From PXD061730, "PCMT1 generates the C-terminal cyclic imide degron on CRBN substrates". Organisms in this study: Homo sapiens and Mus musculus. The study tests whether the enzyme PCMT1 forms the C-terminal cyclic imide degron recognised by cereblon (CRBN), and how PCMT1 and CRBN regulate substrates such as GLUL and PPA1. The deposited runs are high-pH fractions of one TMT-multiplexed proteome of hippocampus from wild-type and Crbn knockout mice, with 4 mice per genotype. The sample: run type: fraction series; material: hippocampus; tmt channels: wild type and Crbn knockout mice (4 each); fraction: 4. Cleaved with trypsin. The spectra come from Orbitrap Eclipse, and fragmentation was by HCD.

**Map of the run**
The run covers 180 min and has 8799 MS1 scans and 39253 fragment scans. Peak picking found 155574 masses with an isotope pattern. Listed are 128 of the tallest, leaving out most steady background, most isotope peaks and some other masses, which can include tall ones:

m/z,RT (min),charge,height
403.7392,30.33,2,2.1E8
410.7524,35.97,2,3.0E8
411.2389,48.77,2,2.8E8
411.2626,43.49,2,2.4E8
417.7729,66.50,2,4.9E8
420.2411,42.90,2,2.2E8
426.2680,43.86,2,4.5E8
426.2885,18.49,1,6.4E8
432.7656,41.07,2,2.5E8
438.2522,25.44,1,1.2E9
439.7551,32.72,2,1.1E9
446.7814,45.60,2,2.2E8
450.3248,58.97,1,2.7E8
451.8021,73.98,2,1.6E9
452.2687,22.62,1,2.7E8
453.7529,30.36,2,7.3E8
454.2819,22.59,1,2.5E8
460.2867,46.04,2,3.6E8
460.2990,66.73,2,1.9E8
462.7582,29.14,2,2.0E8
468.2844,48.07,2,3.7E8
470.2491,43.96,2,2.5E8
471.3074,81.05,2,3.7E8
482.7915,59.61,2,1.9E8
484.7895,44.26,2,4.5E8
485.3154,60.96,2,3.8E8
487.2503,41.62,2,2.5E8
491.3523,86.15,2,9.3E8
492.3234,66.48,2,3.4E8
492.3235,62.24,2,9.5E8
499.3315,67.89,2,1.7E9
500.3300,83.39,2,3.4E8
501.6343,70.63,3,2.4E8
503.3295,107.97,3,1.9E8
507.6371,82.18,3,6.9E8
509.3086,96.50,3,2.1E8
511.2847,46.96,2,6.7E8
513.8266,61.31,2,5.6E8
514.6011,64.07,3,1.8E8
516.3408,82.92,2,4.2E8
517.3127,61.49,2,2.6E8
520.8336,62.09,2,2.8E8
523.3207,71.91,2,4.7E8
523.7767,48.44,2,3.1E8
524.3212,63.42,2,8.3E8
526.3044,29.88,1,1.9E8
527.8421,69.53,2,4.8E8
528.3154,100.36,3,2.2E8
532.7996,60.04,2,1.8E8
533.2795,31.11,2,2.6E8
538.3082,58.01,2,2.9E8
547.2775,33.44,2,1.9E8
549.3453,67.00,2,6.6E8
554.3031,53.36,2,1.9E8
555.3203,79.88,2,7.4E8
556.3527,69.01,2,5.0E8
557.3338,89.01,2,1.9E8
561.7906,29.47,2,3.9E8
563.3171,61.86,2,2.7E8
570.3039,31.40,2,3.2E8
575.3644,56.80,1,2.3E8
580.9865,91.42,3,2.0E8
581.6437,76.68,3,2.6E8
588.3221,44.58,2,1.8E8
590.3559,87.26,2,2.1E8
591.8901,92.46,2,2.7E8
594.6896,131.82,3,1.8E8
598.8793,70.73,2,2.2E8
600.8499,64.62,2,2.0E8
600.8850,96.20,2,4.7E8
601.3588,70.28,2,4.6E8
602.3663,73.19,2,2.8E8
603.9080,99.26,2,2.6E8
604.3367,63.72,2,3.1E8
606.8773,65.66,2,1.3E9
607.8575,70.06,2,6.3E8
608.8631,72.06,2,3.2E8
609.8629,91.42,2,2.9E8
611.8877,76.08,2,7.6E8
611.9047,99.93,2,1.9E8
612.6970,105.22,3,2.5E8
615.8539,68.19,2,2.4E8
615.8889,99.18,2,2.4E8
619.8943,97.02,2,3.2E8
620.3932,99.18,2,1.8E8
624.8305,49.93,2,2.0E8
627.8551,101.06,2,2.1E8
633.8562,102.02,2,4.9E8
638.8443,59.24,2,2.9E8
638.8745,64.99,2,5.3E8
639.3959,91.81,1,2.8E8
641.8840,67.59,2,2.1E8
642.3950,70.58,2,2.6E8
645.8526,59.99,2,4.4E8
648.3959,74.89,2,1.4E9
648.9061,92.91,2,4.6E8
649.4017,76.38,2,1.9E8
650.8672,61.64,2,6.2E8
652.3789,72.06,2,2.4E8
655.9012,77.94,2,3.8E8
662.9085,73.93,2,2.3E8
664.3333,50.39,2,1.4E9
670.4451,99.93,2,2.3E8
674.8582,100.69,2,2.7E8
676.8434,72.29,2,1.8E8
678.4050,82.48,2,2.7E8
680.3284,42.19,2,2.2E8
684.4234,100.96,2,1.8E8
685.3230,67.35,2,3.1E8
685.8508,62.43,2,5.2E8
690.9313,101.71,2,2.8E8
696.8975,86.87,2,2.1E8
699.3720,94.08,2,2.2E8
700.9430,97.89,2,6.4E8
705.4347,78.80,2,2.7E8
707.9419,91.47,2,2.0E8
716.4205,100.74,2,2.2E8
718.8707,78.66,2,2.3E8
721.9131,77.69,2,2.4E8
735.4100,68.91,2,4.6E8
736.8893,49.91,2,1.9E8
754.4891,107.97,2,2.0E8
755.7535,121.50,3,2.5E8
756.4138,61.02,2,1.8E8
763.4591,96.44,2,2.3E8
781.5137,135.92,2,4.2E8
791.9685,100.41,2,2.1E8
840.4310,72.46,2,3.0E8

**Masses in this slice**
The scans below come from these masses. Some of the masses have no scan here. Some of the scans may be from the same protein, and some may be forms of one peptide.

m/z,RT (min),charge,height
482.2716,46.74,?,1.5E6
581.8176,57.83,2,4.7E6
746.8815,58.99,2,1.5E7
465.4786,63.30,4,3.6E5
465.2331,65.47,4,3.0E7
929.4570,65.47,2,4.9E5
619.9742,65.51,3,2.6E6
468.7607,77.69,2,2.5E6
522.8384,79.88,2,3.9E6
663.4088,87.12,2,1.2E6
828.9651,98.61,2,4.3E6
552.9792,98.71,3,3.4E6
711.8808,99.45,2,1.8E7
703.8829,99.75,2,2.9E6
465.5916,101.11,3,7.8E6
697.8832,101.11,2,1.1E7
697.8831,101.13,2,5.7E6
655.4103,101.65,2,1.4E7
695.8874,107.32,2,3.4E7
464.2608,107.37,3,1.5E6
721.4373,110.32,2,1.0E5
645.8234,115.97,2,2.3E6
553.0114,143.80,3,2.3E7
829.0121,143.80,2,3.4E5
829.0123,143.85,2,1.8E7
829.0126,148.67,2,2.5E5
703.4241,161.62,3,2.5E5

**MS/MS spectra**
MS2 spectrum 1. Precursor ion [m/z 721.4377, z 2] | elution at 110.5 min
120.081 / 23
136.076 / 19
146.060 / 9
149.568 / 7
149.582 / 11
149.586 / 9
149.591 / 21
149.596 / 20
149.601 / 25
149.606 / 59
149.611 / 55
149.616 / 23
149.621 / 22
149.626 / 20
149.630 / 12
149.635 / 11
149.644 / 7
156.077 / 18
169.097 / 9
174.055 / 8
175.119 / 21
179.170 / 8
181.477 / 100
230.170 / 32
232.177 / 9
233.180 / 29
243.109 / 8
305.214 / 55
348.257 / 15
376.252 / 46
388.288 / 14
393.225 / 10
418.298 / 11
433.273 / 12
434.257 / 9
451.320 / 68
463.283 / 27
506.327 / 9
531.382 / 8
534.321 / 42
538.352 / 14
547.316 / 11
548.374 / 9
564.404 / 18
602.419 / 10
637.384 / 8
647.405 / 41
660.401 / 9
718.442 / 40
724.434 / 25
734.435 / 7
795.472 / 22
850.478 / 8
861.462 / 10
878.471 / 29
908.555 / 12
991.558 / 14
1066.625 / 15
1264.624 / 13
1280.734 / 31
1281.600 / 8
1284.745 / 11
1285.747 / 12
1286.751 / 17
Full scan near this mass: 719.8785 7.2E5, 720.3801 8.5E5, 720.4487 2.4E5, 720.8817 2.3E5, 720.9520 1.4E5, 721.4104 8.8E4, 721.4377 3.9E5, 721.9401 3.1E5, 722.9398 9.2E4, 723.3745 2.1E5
Match: (+304.21)-ASALAC(+57.02)LK(+304.21), probability 99%
From: Dihydrolipoyllysine-residue acetyltransferase component of pyruvate dehydrogenase complex, mitochondrial (Dlat, Q8BMF4)
Explained peaks: 305.21 = cleaved tag | 348.26 = a1 | 376.25 = b1 | 451.32 = y1 | 463.28 = b2 | 506.33 = a3 | 534.32 = b3 | 564.40 = y2 | 647.41 = b4 | 718.44 = b5 | 724.43 = y3 | 795.47 = y4 | 850.48 = a6 | 878.47 = b6 | 908.56 = y5 | 991.56 = b7 | 1066.63 = y7

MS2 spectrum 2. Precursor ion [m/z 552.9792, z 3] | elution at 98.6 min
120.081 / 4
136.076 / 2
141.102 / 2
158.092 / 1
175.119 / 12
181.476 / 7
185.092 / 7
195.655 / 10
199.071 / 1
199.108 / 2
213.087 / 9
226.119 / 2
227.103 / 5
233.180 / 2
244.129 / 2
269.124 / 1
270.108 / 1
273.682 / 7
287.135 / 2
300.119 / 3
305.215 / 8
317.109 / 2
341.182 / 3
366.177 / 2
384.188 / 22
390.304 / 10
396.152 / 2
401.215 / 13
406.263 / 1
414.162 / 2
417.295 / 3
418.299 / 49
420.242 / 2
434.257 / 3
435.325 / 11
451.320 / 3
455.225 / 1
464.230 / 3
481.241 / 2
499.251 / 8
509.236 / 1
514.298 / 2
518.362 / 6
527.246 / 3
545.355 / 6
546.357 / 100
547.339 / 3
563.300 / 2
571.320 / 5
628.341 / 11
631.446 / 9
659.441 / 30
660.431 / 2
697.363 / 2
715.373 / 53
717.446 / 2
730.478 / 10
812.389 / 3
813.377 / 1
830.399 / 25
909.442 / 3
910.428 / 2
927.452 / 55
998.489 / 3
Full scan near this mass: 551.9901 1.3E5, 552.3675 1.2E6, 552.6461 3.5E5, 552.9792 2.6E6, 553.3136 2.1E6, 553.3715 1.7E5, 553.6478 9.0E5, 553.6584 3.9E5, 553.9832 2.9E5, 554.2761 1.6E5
Match: (+304.21)-IQIAPDSGGLPER, probability 99%
From: Far upstream element-binding protein 1 (Fubp1, Q91WJ8)
Explained peaks: 158.09 = y1-NH3 | 175.12 = y1 | 185.09 = int(PD-CO) | 199.11 = int(PE-CO) | 213.09 = int(PD) | 227.10 = int(PE) | 287.14 = y2-NH3 | 300.12 = int(PDS) | 305.22 = cleaved tag | 317.11 = int(DSGG) | 384.19 = y3-NH3 | 390.30 = a1 | 401.22 = y3 | 414.16 = int(PDSGG) | 418.30 = b1 | 455.23 = y9-H2O++ | 464.23 = y9++ | 514.30 = y4 | 518.36 = a2 | 527.25 = int(PDSGGL) | 546.36 = b2 | 571.32 = y5 | 628.34 = y6 | 631.45 = a3 | 659.44 = b3 | 697.36 = y7-H2O | 715.37 = y7 | 730.48 = b4 | 812.39 = y8-H2O | 813.38 = y8-NH3 | 830.40 = y8 | 909.44 = y9-H2O | 910.43 = y9-NH3 | 927.45 = y9 | 998.49 = y10

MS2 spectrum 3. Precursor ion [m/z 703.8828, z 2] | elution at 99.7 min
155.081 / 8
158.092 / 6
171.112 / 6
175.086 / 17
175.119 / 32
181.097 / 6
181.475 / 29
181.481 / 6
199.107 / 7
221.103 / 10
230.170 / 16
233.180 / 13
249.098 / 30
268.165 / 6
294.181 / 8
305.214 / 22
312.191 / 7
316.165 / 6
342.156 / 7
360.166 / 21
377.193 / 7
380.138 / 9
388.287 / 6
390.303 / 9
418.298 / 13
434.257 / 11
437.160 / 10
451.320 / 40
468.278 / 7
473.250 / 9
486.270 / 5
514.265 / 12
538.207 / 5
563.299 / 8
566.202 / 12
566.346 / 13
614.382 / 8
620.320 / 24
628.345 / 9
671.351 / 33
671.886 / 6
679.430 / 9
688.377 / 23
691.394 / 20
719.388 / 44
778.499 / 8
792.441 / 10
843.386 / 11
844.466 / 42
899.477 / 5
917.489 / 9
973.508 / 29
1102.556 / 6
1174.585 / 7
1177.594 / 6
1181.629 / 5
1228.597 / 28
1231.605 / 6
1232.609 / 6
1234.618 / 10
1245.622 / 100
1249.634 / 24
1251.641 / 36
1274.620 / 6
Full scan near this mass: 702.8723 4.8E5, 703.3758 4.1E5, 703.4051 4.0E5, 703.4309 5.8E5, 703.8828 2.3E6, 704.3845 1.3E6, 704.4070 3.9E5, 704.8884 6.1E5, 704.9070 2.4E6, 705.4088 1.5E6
Match: (+304.21)-EEGVPTLW(+15.99)R, probability 90%
From: Mitochondrial 2-oxoglutarate/malate carrier protein (Slc25a11, Q9CR62)
Explained peaks: 158.09 = y1-NH3 | 175.12 = y1 | 294.18 = int(PTL-H2O) | 305.21 = cleaved tag | 312.19 = int(PTL) | 360.17 = y2-NH3 | 377.19 = y2 | 434.26 = b1 | 473.25 = y3-NH3 | 514.27 = int(PTLW(+15.99)) | 563.30 = b2 | 620.32 = b3 | 671.35 = y5-NH3 | 688.38 = y5 | 691.39 = a4 | 719.39 = b4 | 844.47 = y7 | 899.48 = b6-H2O | 917.49 = b6 | 973.51 = y8

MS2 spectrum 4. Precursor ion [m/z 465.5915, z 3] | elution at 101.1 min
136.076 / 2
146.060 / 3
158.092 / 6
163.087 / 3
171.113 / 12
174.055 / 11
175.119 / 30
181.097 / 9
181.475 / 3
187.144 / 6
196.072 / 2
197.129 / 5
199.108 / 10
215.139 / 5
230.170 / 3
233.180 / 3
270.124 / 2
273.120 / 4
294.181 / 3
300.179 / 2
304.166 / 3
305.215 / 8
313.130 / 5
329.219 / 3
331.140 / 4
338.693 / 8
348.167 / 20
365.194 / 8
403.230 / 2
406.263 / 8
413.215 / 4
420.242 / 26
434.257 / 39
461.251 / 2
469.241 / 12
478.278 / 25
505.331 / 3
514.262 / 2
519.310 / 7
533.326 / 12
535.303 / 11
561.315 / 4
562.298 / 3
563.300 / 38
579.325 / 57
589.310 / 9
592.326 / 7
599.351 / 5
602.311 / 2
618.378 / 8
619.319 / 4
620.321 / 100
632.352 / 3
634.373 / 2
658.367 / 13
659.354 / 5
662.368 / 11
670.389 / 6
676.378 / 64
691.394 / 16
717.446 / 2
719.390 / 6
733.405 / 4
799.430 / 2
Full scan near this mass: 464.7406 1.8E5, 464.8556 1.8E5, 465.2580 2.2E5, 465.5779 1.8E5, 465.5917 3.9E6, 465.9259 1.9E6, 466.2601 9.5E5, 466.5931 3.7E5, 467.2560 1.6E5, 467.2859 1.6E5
Against scan 3, the neutral mass is about 12.00 Da lighter. The peaks in common include that scan's b1, b2, b3, b4 and y1. Shifted by that mass: scan 3's y2 to 365.19, y5 to 676.38.
Match: (+304.21)-EEGVPTLW(+3.99)R, probability 90%
From: Mitochondrial 2-oxoglutarate/malate carrier protein (Slc25a11, Q9CR62)
Explained peaks: 158.09 = y1-NH3 | 171.11 = int(PT-CO) | 175.12 = y1 | 181.10 = int(PT-H2O) | 187.14 = int(TL-CO) | 197.13 = int(VP) | 199.11 = int(PT) | 215.14 = int(TL) | 304.17 = int(LW(+3.99)) | 305.22 = cleaved tag | 338.69 = y5++ | 348.17 = y2-NH3 | 365.19 = y2 | 406.26 = a1 | 434.26 = b1 | 461.25 = y3-NH3 | 478.28 = y3 | 535.30 = a2 | 561.32 = y4-H2O | 562.30 = y4-NH3 | 563.30 = b2 | 579.33 = y4 | 592.33 = a3 | 602.31 = b3-H2O | 620.32 = b3 | 658.37 = y5-H2O | 659.35 = y5-NH3 | 676.38 = y5 | 691.39 = a4 | 719.39 = b4

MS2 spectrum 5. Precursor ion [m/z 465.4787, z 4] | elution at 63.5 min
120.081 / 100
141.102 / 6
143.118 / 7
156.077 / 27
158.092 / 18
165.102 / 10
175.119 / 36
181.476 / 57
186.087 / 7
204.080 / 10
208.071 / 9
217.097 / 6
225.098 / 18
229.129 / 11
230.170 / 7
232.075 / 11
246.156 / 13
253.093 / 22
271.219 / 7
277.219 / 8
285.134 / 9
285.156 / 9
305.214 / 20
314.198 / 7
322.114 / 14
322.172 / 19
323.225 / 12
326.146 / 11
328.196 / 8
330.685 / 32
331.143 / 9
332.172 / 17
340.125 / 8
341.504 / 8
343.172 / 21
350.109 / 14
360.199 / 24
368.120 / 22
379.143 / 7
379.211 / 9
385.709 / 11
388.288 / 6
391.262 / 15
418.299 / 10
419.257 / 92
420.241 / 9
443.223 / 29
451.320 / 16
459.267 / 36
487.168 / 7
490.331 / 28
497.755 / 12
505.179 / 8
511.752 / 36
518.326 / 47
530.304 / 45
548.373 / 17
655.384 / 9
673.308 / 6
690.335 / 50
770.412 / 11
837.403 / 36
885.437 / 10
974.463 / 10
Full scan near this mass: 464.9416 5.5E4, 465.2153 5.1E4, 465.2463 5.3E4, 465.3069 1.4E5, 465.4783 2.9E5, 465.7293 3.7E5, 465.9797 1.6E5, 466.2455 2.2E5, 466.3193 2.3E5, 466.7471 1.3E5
Match: (+304.21)-NVHDN(+0.98)HFC(+57.02)AVNAR, probability 99%
From: Coronin-2B (Coro2b, Q8BH44)
Explained peaks: 120.08 = immonium F | 158.09 = y1-NH3 | 175.12 = y1 | 186.09 = int(NA) | 204.08 = int(C(+57.02)A-CO) | 225.10 = int(HD-CO) | 229.13 = y2-NH3 | 232.08 = int(C(+57.02)A) | 246.16 = y2 | 253.09 = int(HD) | 285.13 = int(HF) | 285.16 = int(AVN) | 305.21 = cleaved tag | 328.20 = b3++ | 331.14 = int(C(+57.02)AV) | 341.50 = b6+++ | 343.17 = y3-NH3 | 360.20 = y3 | 368.12 = int(HDN(+0.98)) | 379.14 = int(FC(+57.02)A) | 385.71 = b4++ | 391.26 = a1 | 419.26 = b1 | 443.22 = b5++ | 459.27 = y4 | 490.33 = a2 | 505.18 = int(HDN(+0.98)H) | 511.75 = b6++ | 518.33 = b2 | 530.30 = y5 | 655.38 = b3 | 673.31 = y6-NH3 | 690.34 = y6 | 770.41 = b4 | 837.40 = y7 | 885.44 = b5 | 974.46 = y8

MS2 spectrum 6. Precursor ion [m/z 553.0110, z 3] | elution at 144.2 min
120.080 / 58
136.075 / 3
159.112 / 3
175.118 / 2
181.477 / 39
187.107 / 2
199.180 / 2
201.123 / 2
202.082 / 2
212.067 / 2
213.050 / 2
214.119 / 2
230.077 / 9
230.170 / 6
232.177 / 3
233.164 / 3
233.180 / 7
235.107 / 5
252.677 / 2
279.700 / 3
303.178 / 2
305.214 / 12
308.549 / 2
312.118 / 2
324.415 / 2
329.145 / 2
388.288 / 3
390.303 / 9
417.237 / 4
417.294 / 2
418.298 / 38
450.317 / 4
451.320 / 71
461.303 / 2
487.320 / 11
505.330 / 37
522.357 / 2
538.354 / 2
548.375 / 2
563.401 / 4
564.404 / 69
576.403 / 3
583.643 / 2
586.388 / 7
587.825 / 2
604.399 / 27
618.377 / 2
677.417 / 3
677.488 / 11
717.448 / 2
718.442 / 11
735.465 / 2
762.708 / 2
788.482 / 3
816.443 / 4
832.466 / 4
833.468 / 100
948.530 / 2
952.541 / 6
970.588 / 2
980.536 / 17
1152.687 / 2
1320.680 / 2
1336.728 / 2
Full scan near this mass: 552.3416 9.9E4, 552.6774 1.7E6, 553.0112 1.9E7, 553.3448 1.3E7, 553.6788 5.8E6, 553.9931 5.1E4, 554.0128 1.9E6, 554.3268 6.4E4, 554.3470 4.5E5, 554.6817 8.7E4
Match: (+304.21)-ISVNDFIIK(+304.21), probability 99%
From: Dihydrolipoyllysine-residue acetyltransferase component of pyruvate dehydrogenase complex, mitochondrial (Dlat, Q8BMF4)
Explained peaks: 120.08 = immonium F | 159.11 = int(SV-CO) | 187.11 = int(SV) | 202.08 = int(ND-CO) | 214.12 = int(VN) | 230.08 = int(ND) | 305.21 = cleaved tag | 329.15 = int(VND) | 390.30 = a1 | 418.30 = b1 | 451.32 = y1 | 487.32 = b2-H2O | 505.33 = b2 | 564.40 = y2 | 576.40 = a3 | 586.39 = b3-H2O | 604.40 = b3 | 677.49 = y3 | 718.44 = b4 | 816.44 = b5-NH3 | 833.47 = b5 | 952.54 = a6 | 980.54 = b6 | 1152.69 = y7

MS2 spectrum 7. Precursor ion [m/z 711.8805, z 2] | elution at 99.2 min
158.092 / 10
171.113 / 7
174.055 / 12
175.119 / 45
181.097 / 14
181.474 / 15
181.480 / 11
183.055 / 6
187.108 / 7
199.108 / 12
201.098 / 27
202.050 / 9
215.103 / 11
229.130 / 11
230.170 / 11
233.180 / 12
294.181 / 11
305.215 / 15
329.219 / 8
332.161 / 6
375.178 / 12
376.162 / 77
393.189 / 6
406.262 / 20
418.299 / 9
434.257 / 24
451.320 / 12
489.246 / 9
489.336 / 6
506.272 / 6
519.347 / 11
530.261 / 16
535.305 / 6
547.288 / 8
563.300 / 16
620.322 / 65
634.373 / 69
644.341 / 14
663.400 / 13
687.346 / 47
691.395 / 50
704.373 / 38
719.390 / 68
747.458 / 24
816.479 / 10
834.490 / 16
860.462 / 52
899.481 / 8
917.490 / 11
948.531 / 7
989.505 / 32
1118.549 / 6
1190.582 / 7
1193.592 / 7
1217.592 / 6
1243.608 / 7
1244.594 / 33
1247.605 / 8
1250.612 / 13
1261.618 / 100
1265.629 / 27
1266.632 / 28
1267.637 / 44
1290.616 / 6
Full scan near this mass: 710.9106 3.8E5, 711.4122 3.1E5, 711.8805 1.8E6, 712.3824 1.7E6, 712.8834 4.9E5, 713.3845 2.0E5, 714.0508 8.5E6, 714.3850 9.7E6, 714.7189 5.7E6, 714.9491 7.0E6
Against scan 3, the neutral mass is about 16.00 Da heavier. The peaks in common include that scan's b1, b2, b3, b4, b6 and y1. Moved by the same mass: scan 3's y2 to 393.19, y5 to 704.37, y7 to 860.46, y8 to 989.51.
Match: (+304.21)-EEGVPTLW(+31.99)R, probability 90%
From: Mitochondrial 2-oxoglutarate/malate carrier protein (Slc25a11, Q9CR62)
Explained peaks: 158.09 = y1-NH3 | 171.11 = int(PT-CO) | 175.12 = y1 | 181.10 = int(PT-H2O) | 199.11 = int(PT) | 305.22 = cleaved tag | 332.16 = int(LW(+31.99)) | 375.18 = y2-H2O | 376.16 = y2-NH3 | 393.19 = y2 | 406.26 = a1 | 434.26 = b1 | 489.25 = y3-NH3 | 506.27 = y3 | 530.26 = int(PTLW(+31.99)) | 535.31 = a2 | 563.30 = b2 | 620.32 = b3 | 687.35 = y5-NH3 | 691.40 = a4 | 704.37 = y5 | 719.39 = b4 | 860.46 = y7 | 899.48 = b6-H2O | 917.49 = b6 | 989.51 = y8

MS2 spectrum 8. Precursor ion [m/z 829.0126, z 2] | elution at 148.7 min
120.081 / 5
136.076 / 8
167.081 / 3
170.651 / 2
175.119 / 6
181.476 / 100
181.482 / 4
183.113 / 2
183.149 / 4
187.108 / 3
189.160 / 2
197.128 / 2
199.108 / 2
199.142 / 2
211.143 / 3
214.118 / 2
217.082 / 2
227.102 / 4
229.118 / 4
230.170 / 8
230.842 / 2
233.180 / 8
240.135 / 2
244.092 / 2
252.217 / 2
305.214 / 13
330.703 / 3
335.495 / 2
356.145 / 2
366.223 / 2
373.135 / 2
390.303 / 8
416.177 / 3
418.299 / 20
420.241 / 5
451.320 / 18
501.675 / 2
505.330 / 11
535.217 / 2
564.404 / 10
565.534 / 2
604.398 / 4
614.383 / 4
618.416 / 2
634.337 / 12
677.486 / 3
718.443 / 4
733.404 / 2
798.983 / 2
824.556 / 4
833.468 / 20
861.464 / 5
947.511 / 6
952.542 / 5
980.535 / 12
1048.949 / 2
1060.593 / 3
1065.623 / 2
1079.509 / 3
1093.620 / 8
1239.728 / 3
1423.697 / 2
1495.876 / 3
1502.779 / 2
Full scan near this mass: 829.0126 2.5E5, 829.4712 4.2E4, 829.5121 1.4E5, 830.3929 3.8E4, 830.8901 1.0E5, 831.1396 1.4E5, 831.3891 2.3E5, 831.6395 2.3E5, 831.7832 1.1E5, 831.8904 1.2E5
The same neutral mass as scan 6, in a different charge state, but 4 min later. Shared peaks include that scan's b2, b3, b4, b5, b6, y1, y2 and y3.
Match: (+304.21)-ISVNDFIIK(+304.21), probability 99%
From: Dihydrolipoyllysine-residue acetyltransferase component of pyruvate dehydrogenase complex, mitochondrial (Dlat, Q8BMF4)
Explained peaks: 120.08 = immonium F | 305.21 = cleaved tag | 390.30 = a1 | 416.18 = int(SVND) | 418.30 = b1 | 451.32 = y1 | 505.33 = b2 | 564.40 = y2 | 604.40 = b3 | 677.49 = y3 | 718.44 = b4 | 824.56 = y4 | 833.47 = b5 | 952.54 = a6 | 980.54 = b6 | 1065.62 = a7 | 1093.62 = b7 | 1239.73 = y8

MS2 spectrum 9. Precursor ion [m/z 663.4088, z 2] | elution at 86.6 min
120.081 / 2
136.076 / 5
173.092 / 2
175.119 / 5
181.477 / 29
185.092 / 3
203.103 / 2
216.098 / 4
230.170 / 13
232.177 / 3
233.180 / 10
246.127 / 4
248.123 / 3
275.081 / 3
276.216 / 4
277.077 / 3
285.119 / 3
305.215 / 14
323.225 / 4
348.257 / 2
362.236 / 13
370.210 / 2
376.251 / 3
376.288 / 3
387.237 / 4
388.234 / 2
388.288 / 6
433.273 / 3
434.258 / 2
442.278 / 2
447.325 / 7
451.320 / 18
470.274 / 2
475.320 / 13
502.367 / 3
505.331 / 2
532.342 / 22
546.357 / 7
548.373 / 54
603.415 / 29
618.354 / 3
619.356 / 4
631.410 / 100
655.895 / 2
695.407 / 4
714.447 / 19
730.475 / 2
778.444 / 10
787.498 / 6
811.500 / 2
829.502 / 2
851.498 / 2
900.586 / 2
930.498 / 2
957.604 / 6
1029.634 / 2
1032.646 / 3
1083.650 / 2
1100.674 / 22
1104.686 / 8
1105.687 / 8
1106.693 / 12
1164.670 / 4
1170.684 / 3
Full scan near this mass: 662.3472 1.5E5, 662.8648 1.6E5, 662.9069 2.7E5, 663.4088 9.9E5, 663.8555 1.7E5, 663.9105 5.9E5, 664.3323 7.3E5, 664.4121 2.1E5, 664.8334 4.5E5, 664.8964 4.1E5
Match: (+304.21)-GIGVM(+15.99)PK(+304.21), probability 50%; alternatively (+304.21)-GLGVM(+15.99)PK(+304.21), probability 50%
From: Coronin-2B (Coro2b, Q8BH44) (or a close relative)
Explained peaks under the best match: 305.22 = cleaved tag | 362.24 = b1 | 447.33 = a2 | 451.32 = y1 | 475.32 = b2 | 532.34 = b3 | 548.37 = y2 | 603.42 = a4 | 631.41 = b4 | 695.41 = y3 | 714.45 = b5-CH4SO | 730.48 = y4-CH4SO | 778.44 = b5 | 787.50 = y5-CH4SO | 811.50 = b6-CH4SO | 851.50 = y5 | 900.59 = y6-CH4SO

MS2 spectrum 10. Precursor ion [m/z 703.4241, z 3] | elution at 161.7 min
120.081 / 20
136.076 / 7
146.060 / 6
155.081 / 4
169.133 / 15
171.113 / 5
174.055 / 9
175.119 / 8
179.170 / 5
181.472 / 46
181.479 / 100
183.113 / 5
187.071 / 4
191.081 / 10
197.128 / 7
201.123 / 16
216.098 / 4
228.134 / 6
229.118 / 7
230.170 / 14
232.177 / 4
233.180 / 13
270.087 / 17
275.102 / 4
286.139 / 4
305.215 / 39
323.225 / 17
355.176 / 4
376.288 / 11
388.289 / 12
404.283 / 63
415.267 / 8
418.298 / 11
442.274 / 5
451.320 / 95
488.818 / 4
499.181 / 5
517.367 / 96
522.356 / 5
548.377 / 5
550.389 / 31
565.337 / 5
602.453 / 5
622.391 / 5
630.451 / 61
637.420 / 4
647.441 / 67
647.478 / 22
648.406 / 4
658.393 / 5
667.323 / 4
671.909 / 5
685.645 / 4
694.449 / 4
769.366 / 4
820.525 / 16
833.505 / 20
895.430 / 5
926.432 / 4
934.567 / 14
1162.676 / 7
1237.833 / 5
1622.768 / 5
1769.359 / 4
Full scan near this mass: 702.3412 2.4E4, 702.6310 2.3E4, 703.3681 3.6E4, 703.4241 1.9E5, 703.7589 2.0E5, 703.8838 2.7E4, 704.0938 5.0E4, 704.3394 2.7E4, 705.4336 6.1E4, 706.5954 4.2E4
Match: (+304.21)-VLIW(+3.99)NLDIGEPVK(+304.21), probability 90%
From: Coronin-2B (Coro2b, Q8BH44)
Explained peaks: 169.13 = int(PV-CO) | 171.11 = int(IG) | 187.07 = int(GE) | 197.13 = int(PV) | 201.12 = int(LD-CO) | 228.13 = int(NL) | 229.12 = int(LD) | 286.14 = int(DIG) | 305.22 = cleaved tag | 376.29 = a1 | 404.28 = b1 | 451.32 = y1 | 517.37 = b2 | 550.39 = y2 | 602.45 = a3 | 630.45 = b3 | 647.44 = y3 | 820.53 = b4 | 833.51 = y5 | 934.57 = b5 | 1162.68 = b7

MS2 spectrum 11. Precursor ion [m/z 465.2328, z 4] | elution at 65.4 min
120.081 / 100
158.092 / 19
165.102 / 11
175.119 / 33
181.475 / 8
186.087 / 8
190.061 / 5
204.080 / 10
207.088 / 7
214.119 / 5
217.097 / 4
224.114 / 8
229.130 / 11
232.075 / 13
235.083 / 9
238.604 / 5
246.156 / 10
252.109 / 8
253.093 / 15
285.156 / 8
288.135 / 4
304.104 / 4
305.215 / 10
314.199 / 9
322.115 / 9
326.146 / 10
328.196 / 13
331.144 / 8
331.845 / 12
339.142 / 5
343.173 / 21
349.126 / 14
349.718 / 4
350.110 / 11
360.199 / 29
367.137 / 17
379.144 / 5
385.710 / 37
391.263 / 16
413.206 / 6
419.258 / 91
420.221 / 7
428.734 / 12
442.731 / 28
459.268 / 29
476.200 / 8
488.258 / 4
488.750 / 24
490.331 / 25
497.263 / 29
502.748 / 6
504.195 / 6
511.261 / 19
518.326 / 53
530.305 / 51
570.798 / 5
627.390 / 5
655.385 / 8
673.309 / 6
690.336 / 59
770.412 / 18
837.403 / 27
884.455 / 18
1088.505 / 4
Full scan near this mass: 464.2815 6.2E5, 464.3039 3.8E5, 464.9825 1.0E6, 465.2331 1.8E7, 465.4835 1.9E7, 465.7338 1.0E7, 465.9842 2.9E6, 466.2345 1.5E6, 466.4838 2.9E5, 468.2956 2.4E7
Against scan 5, the neutral mass is about 0.98 Da lighter. The peaks in common include scan 5's b4++, y1, y2, y3, y4, y5, y6 and y7. Shifted by that mass, divided by the ion's charge: scan 5's b5 to 884.46, b5++ to 442.73, b6++ to 511.26.
Match: (+304.21)-NVHDNHFC(+57.02)AVNAR, probability 99%
From: Coronin-2B (Coro2b, Q8BH44)
Explained peaks: 120.08 = immonium F | 158.09 = y1-NH3 | 175.12 = y1 | 186.09 = int(NA) | 204.08 = int(C(+57.02)A-CO) | 214.12 = int(VN) | 224.11 = int(NH-CO) | 229.13 = y2-NH3 | 232.08 = int(C(+57.02)A) | 246.16 = y2 | 252.11 = int(NH) | 253.09 = int(HD) | 285.16 = int(AVN) | 305.22 = cleaved tag | 328.20 = b3++ | 331.14 = int(C(+57.02)AV) | 343.17 = y3-NH3 | 360.20 = y3 | 367.14 = int(HDN) | 379.14 = int(FC(+57.02)A) | 385.71 = b4++ | 391.26 = a1 | 419.26 = b1 | 442.73 = b5++ | 459.27 = y4 | 490.33 = a2 | 502.75 = b6-NH3++ | 504.20 = int(HDNH) | 511.26 = b6++ | 518.33 = b2 | 530.31 = y5 | 627.39 = a3 | 655.39 = b3 | 673.31 = y6-NH3 | 690.34 = y6 | 770.41 = b4 | 837.40 = y7 | 884.46 = b5 | 1088.51 = y9

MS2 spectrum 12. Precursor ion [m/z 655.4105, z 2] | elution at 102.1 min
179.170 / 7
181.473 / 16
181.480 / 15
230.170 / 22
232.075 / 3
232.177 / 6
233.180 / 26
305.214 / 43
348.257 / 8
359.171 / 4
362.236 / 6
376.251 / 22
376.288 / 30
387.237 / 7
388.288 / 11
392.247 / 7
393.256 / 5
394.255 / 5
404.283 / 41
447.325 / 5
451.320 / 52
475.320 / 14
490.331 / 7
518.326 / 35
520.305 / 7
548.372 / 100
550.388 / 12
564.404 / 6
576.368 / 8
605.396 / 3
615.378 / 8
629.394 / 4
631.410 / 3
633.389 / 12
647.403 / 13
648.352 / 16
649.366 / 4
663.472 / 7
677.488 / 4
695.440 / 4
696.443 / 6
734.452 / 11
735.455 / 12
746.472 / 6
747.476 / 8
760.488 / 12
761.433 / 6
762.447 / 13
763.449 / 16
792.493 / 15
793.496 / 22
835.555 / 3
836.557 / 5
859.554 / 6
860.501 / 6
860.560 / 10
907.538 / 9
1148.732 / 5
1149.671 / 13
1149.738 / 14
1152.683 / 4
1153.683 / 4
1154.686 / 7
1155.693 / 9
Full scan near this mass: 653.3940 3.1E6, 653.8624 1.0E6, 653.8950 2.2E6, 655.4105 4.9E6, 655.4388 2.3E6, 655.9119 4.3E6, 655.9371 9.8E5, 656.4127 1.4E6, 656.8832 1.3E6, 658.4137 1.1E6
Match: (+304.21)-GIGVMPK(+304.21), probability 45%; alternatively (+304.21)-GLGVMPK(+304.21), probability 45%
From: Coronin-2B (Coro2b, Q8BH44) (or a close relative)
Explained peaks under the best match: 305.21 = cleaved tag | 362.24 = b1 | 447.33 = a2 | 451.32 = y1 | 475.32 = b2 | 548.37 = y2 | 631.41 = b4 | 734.45 = a5 | 762.45 = b5

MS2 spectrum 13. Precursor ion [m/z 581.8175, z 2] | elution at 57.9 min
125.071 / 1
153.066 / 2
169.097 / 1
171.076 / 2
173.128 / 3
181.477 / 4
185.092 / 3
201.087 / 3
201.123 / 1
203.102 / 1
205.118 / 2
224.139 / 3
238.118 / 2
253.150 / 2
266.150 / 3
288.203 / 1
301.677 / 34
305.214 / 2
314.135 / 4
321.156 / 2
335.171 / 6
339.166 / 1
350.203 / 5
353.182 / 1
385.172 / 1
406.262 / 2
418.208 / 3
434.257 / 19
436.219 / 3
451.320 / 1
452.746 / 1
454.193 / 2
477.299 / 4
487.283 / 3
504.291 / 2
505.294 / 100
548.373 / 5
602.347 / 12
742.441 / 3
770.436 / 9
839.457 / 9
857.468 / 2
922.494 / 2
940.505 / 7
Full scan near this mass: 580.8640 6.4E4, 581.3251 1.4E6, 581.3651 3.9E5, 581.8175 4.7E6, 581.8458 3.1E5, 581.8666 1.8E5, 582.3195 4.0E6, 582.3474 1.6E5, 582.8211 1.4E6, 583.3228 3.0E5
Match: (+304.21)-EAPPASTVS, probability 99%
From: Oxidation resistance protein 1 (Oxr1, Q4KMM3)
Explained peaks: 169.10 = int(AP) | 173.13 = int(TV-CO) | 201.12 = int(TV) | 205.12 = y2 | 266.15 = int(APP) | 305.21 = cleaved tag | 353.18 = int(PPAS) | 406.26 = a1 | 434.26 = b1 | 477.30 = a2 | 487.28 = b2-H2O | 505.29 = b2 | 602.35 = b3 | 742.44 = a5 | 770.44 = b5 | 839.46 = b6-H2O | 857.47 = b6 | 940.51 = b7-H2O

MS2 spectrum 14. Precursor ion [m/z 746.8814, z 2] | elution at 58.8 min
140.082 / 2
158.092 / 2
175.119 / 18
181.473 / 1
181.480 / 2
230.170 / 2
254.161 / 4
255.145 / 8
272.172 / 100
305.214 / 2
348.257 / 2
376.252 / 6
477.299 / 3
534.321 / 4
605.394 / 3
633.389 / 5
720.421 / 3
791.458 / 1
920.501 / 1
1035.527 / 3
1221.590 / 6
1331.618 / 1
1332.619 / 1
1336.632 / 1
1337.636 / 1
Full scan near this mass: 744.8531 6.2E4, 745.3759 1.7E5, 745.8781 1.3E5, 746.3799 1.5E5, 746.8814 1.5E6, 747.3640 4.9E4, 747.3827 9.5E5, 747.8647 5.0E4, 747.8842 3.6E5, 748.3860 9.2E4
Match: (+304.21)-ATGVSAEDADPR, probability 99%
From: Oxidation resistance protein 1 (Oxr1, Q4KMM3)
Explained peaks: 158.09 = y1-NH3 | 175.12 = y1 | 254.16 = y2-H2O | 255.15 = y2-NH3 | 272.17 = y2 | 305.21 = cleaved tag | 348.26 = a1 | 376.25 = b1 | 477.30 = b2 | 534.32 = b3 | 605.39 = a4 | 633.39 = b4 | 720.42 = b5 | 791.46 = b6 | 920.50 = b7 | 1035.53 = b8 | 1221.59 = b10

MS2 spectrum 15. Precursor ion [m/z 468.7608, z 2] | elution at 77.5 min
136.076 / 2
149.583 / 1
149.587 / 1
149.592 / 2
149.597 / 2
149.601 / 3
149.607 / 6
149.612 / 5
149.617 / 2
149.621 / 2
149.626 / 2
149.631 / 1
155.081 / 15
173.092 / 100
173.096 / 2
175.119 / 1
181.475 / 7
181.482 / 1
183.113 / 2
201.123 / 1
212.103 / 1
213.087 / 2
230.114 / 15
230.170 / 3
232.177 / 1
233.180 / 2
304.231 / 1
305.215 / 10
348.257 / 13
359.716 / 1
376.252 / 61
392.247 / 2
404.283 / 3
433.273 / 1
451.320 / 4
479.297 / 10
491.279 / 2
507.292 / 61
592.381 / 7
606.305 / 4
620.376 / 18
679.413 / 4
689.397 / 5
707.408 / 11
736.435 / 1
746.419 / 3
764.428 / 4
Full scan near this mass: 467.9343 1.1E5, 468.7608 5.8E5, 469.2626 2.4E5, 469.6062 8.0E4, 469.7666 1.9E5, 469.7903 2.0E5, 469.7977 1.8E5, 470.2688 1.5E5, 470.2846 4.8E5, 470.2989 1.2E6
Match: (+304.21)-AMLSGPG, probability 95%
From: Elongin-C (Eloc, P83940)
Explained peaks: 155.08 = y2-H2O | 173.09 = y2 | 183.11 = int(LS-H2O) | 201.12 = int(LS) | 212.10 = y3-H2O | 230.11 = y3 | 305.22 = cleaved tag | 348.26 = a1 | 376.25 = b1 | 479.30 = a2 | 507.29 = b2 | 592.38 = a3 | 620.38 = b3 | 679.41 = a4 | 689.40 = b4-H2O | 707.41 = b4 | 736.44 = a5 | 746.42 = b5-H2O | 764.43 = b5

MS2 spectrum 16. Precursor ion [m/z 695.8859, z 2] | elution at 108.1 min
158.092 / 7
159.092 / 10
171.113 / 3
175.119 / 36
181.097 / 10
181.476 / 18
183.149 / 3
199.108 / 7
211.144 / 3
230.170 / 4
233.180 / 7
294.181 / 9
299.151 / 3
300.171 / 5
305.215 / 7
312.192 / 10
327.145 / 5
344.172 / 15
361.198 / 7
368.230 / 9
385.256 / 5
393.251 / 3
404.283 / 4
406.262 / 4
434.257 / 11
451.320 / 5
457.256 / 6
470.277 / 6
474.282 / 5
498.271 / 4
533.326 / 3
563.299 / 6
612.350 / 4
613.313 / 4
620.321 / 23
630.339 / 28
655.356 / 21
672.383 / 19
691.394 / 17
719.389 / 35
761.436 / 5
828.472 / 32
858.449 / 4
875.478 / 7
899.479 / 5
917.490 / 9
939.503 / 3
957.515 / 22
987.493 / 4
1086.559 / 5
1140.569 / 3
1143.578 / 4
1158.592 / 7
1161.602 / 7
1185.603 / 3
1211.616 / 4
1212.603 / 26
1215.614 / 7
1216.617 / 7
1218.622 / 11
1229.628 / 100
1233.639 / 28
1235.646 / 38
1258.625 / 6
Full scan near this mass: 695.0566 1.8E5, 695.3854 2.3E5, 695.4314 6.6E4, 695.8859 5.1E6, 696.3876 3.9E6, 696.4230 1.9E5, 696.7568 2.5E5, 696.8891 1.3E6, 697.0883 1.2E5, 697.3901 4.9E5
Compared with scan 4, this peptide measures about 4.00 Da lighter. The peaks in common include scan 4's b1, b2, b3, b4 and y1. Shifted by that mass: scan 4's y2 to 361.20, y3 to 474.28, y5 to 672.38.
Match: (+304.21)-EEGVPTLWR, probability 99%
From: Mitochondrial 2-oxoglutarate/malate carrier protein (Slc25a11, Q9CR62)
Explained peaks: 158.09 = y1-NH3 | 159.09 = immonium W | 175.12 = y1 | 294.18 = int(PTL-H2O) | 305.22 = cleaved tag | 312.19 = int(PTL) | 344.17 = y2-NH3 | 361.20 = y2 | 406.26 = a1 | 434.26 = b1 | 457.26 = y3-NH3 | 474.28 = y3 | 498.27 = int(PTLW) | 563.30 = b2 | 620.32 = b3 | 655.36 = y5-NH3 | 672.38 = y5 | 691.39 = a4 | 719.39 = b4 | 828.47 = y7 | 899.48 = b6-H2O | 917.49 = b6 | 939.50 = y8-H2O | 957.52 = y8

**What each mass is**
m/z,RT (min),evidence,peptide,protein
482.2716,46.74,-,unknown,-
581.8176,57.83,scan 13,(+304.21)-EAPPASTVS,Oxr1
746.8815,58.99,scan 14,(+304.21)-ATGVSAEDADPR,Oxr1
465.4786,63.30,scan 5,(+304.21)-NVHDN(+0.98)HFC(+57.02)AVNAR,Coro2b
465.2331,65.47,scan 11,(+304.21)-NVHDNHFC(+57.02)AVNAR,Coro2b
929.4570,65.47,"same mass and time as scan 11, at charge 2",(+304.21)-NVHDNHFC(+57.02)AVNAR,Coro2b
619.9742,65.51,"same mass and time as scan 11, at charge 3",(+304.21)-NVHDNHFC(+57.02)AVNAR,Coro2b
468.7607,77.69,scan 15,(+304.21)-AMLSGPG,Eloc
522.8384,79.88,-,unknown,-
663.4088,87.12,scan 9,(+304.21)-GIGVM(+15.99)PK(+304.21) (I or L uncertain),Coro2b (or a close relative)
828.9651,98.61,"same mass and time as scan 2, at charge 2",(+304.21)-IQIAPDSGGLPER,Fubp1
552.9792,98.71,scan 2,(+304.21)-IQIAPDSGGLPER,Fubp1
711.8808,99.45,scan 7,(+304.21)-EEGVPTLW(+31.99)R,Slc25a11
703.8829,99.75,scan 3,(+304.21)-EEGVPTLW(+15.99)R,Slc25a11
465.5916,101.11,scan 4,(+304.21)-EEGVPTLW(+3.99)R,Slc25a11
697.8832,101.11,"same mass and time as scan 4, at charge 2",(+304.21)-EEGVPTLW(+3.99)R,Slc25a11
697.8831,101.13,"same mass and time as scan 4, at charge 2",(+304.21)-EEGVPTLW(+3.99)R,Slc25a11
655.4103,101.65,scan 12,(+304.21)-GIGVMPK(+304.21) (I or L uncertain),Coro2b (or a close relative)
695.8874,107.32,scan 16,(+304.21)-EEGVPTLWR,Slc25a11
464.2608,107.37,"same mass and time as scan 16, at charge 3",(+304.21)-EEGVPTLWR,Slc25a11
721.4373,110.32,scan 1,(+304.21)-ASALAC(+57.02)LK(+304.21),Dlat
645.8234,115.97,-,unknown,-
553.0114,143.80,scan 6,(+304.21)-ISVNDFIIK(+304.21),Dlat
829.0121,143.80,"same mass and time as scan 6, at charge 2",(+304.21)-ISVNDFIIK(+304.21),Dlat
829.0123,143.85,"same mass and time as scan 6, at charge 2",(+304.21)-ISVNDFIIK(+304.21),Dlat
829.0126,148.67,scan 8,(+304.21)-ISVNDFIIK(+304.21),Dlat
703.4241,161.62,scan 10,(+304.21)-VLIW(+3.99)NLDIGEPVK(+304.21),Coro2b

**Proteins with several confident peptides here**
- Scans 1, 6 and 8: 2 peptides of Dihydrolipoyllysine-residue acetyltransferase component of pyruvate dehydrogenase complex, mitochondrial (Dlat, Q8BMF4). These scans cover residues 469-485 of its 642 residues.
- Scans 5, 9, 10, 11 and 12: 3 peptides of Coronin-2B (Coro2b, Q8BH44). These scans cover residues 39-51, 162-174 and 321-327 of its 480 residues. 1 of the peptides could also come from a close relative.
- Scans 13 and 14: 2 peptides of Oxidation resistance protein 1 (Oxr1, Q4KMM3). These scans cover residues 184-192 and 304-315 of its 866 residues.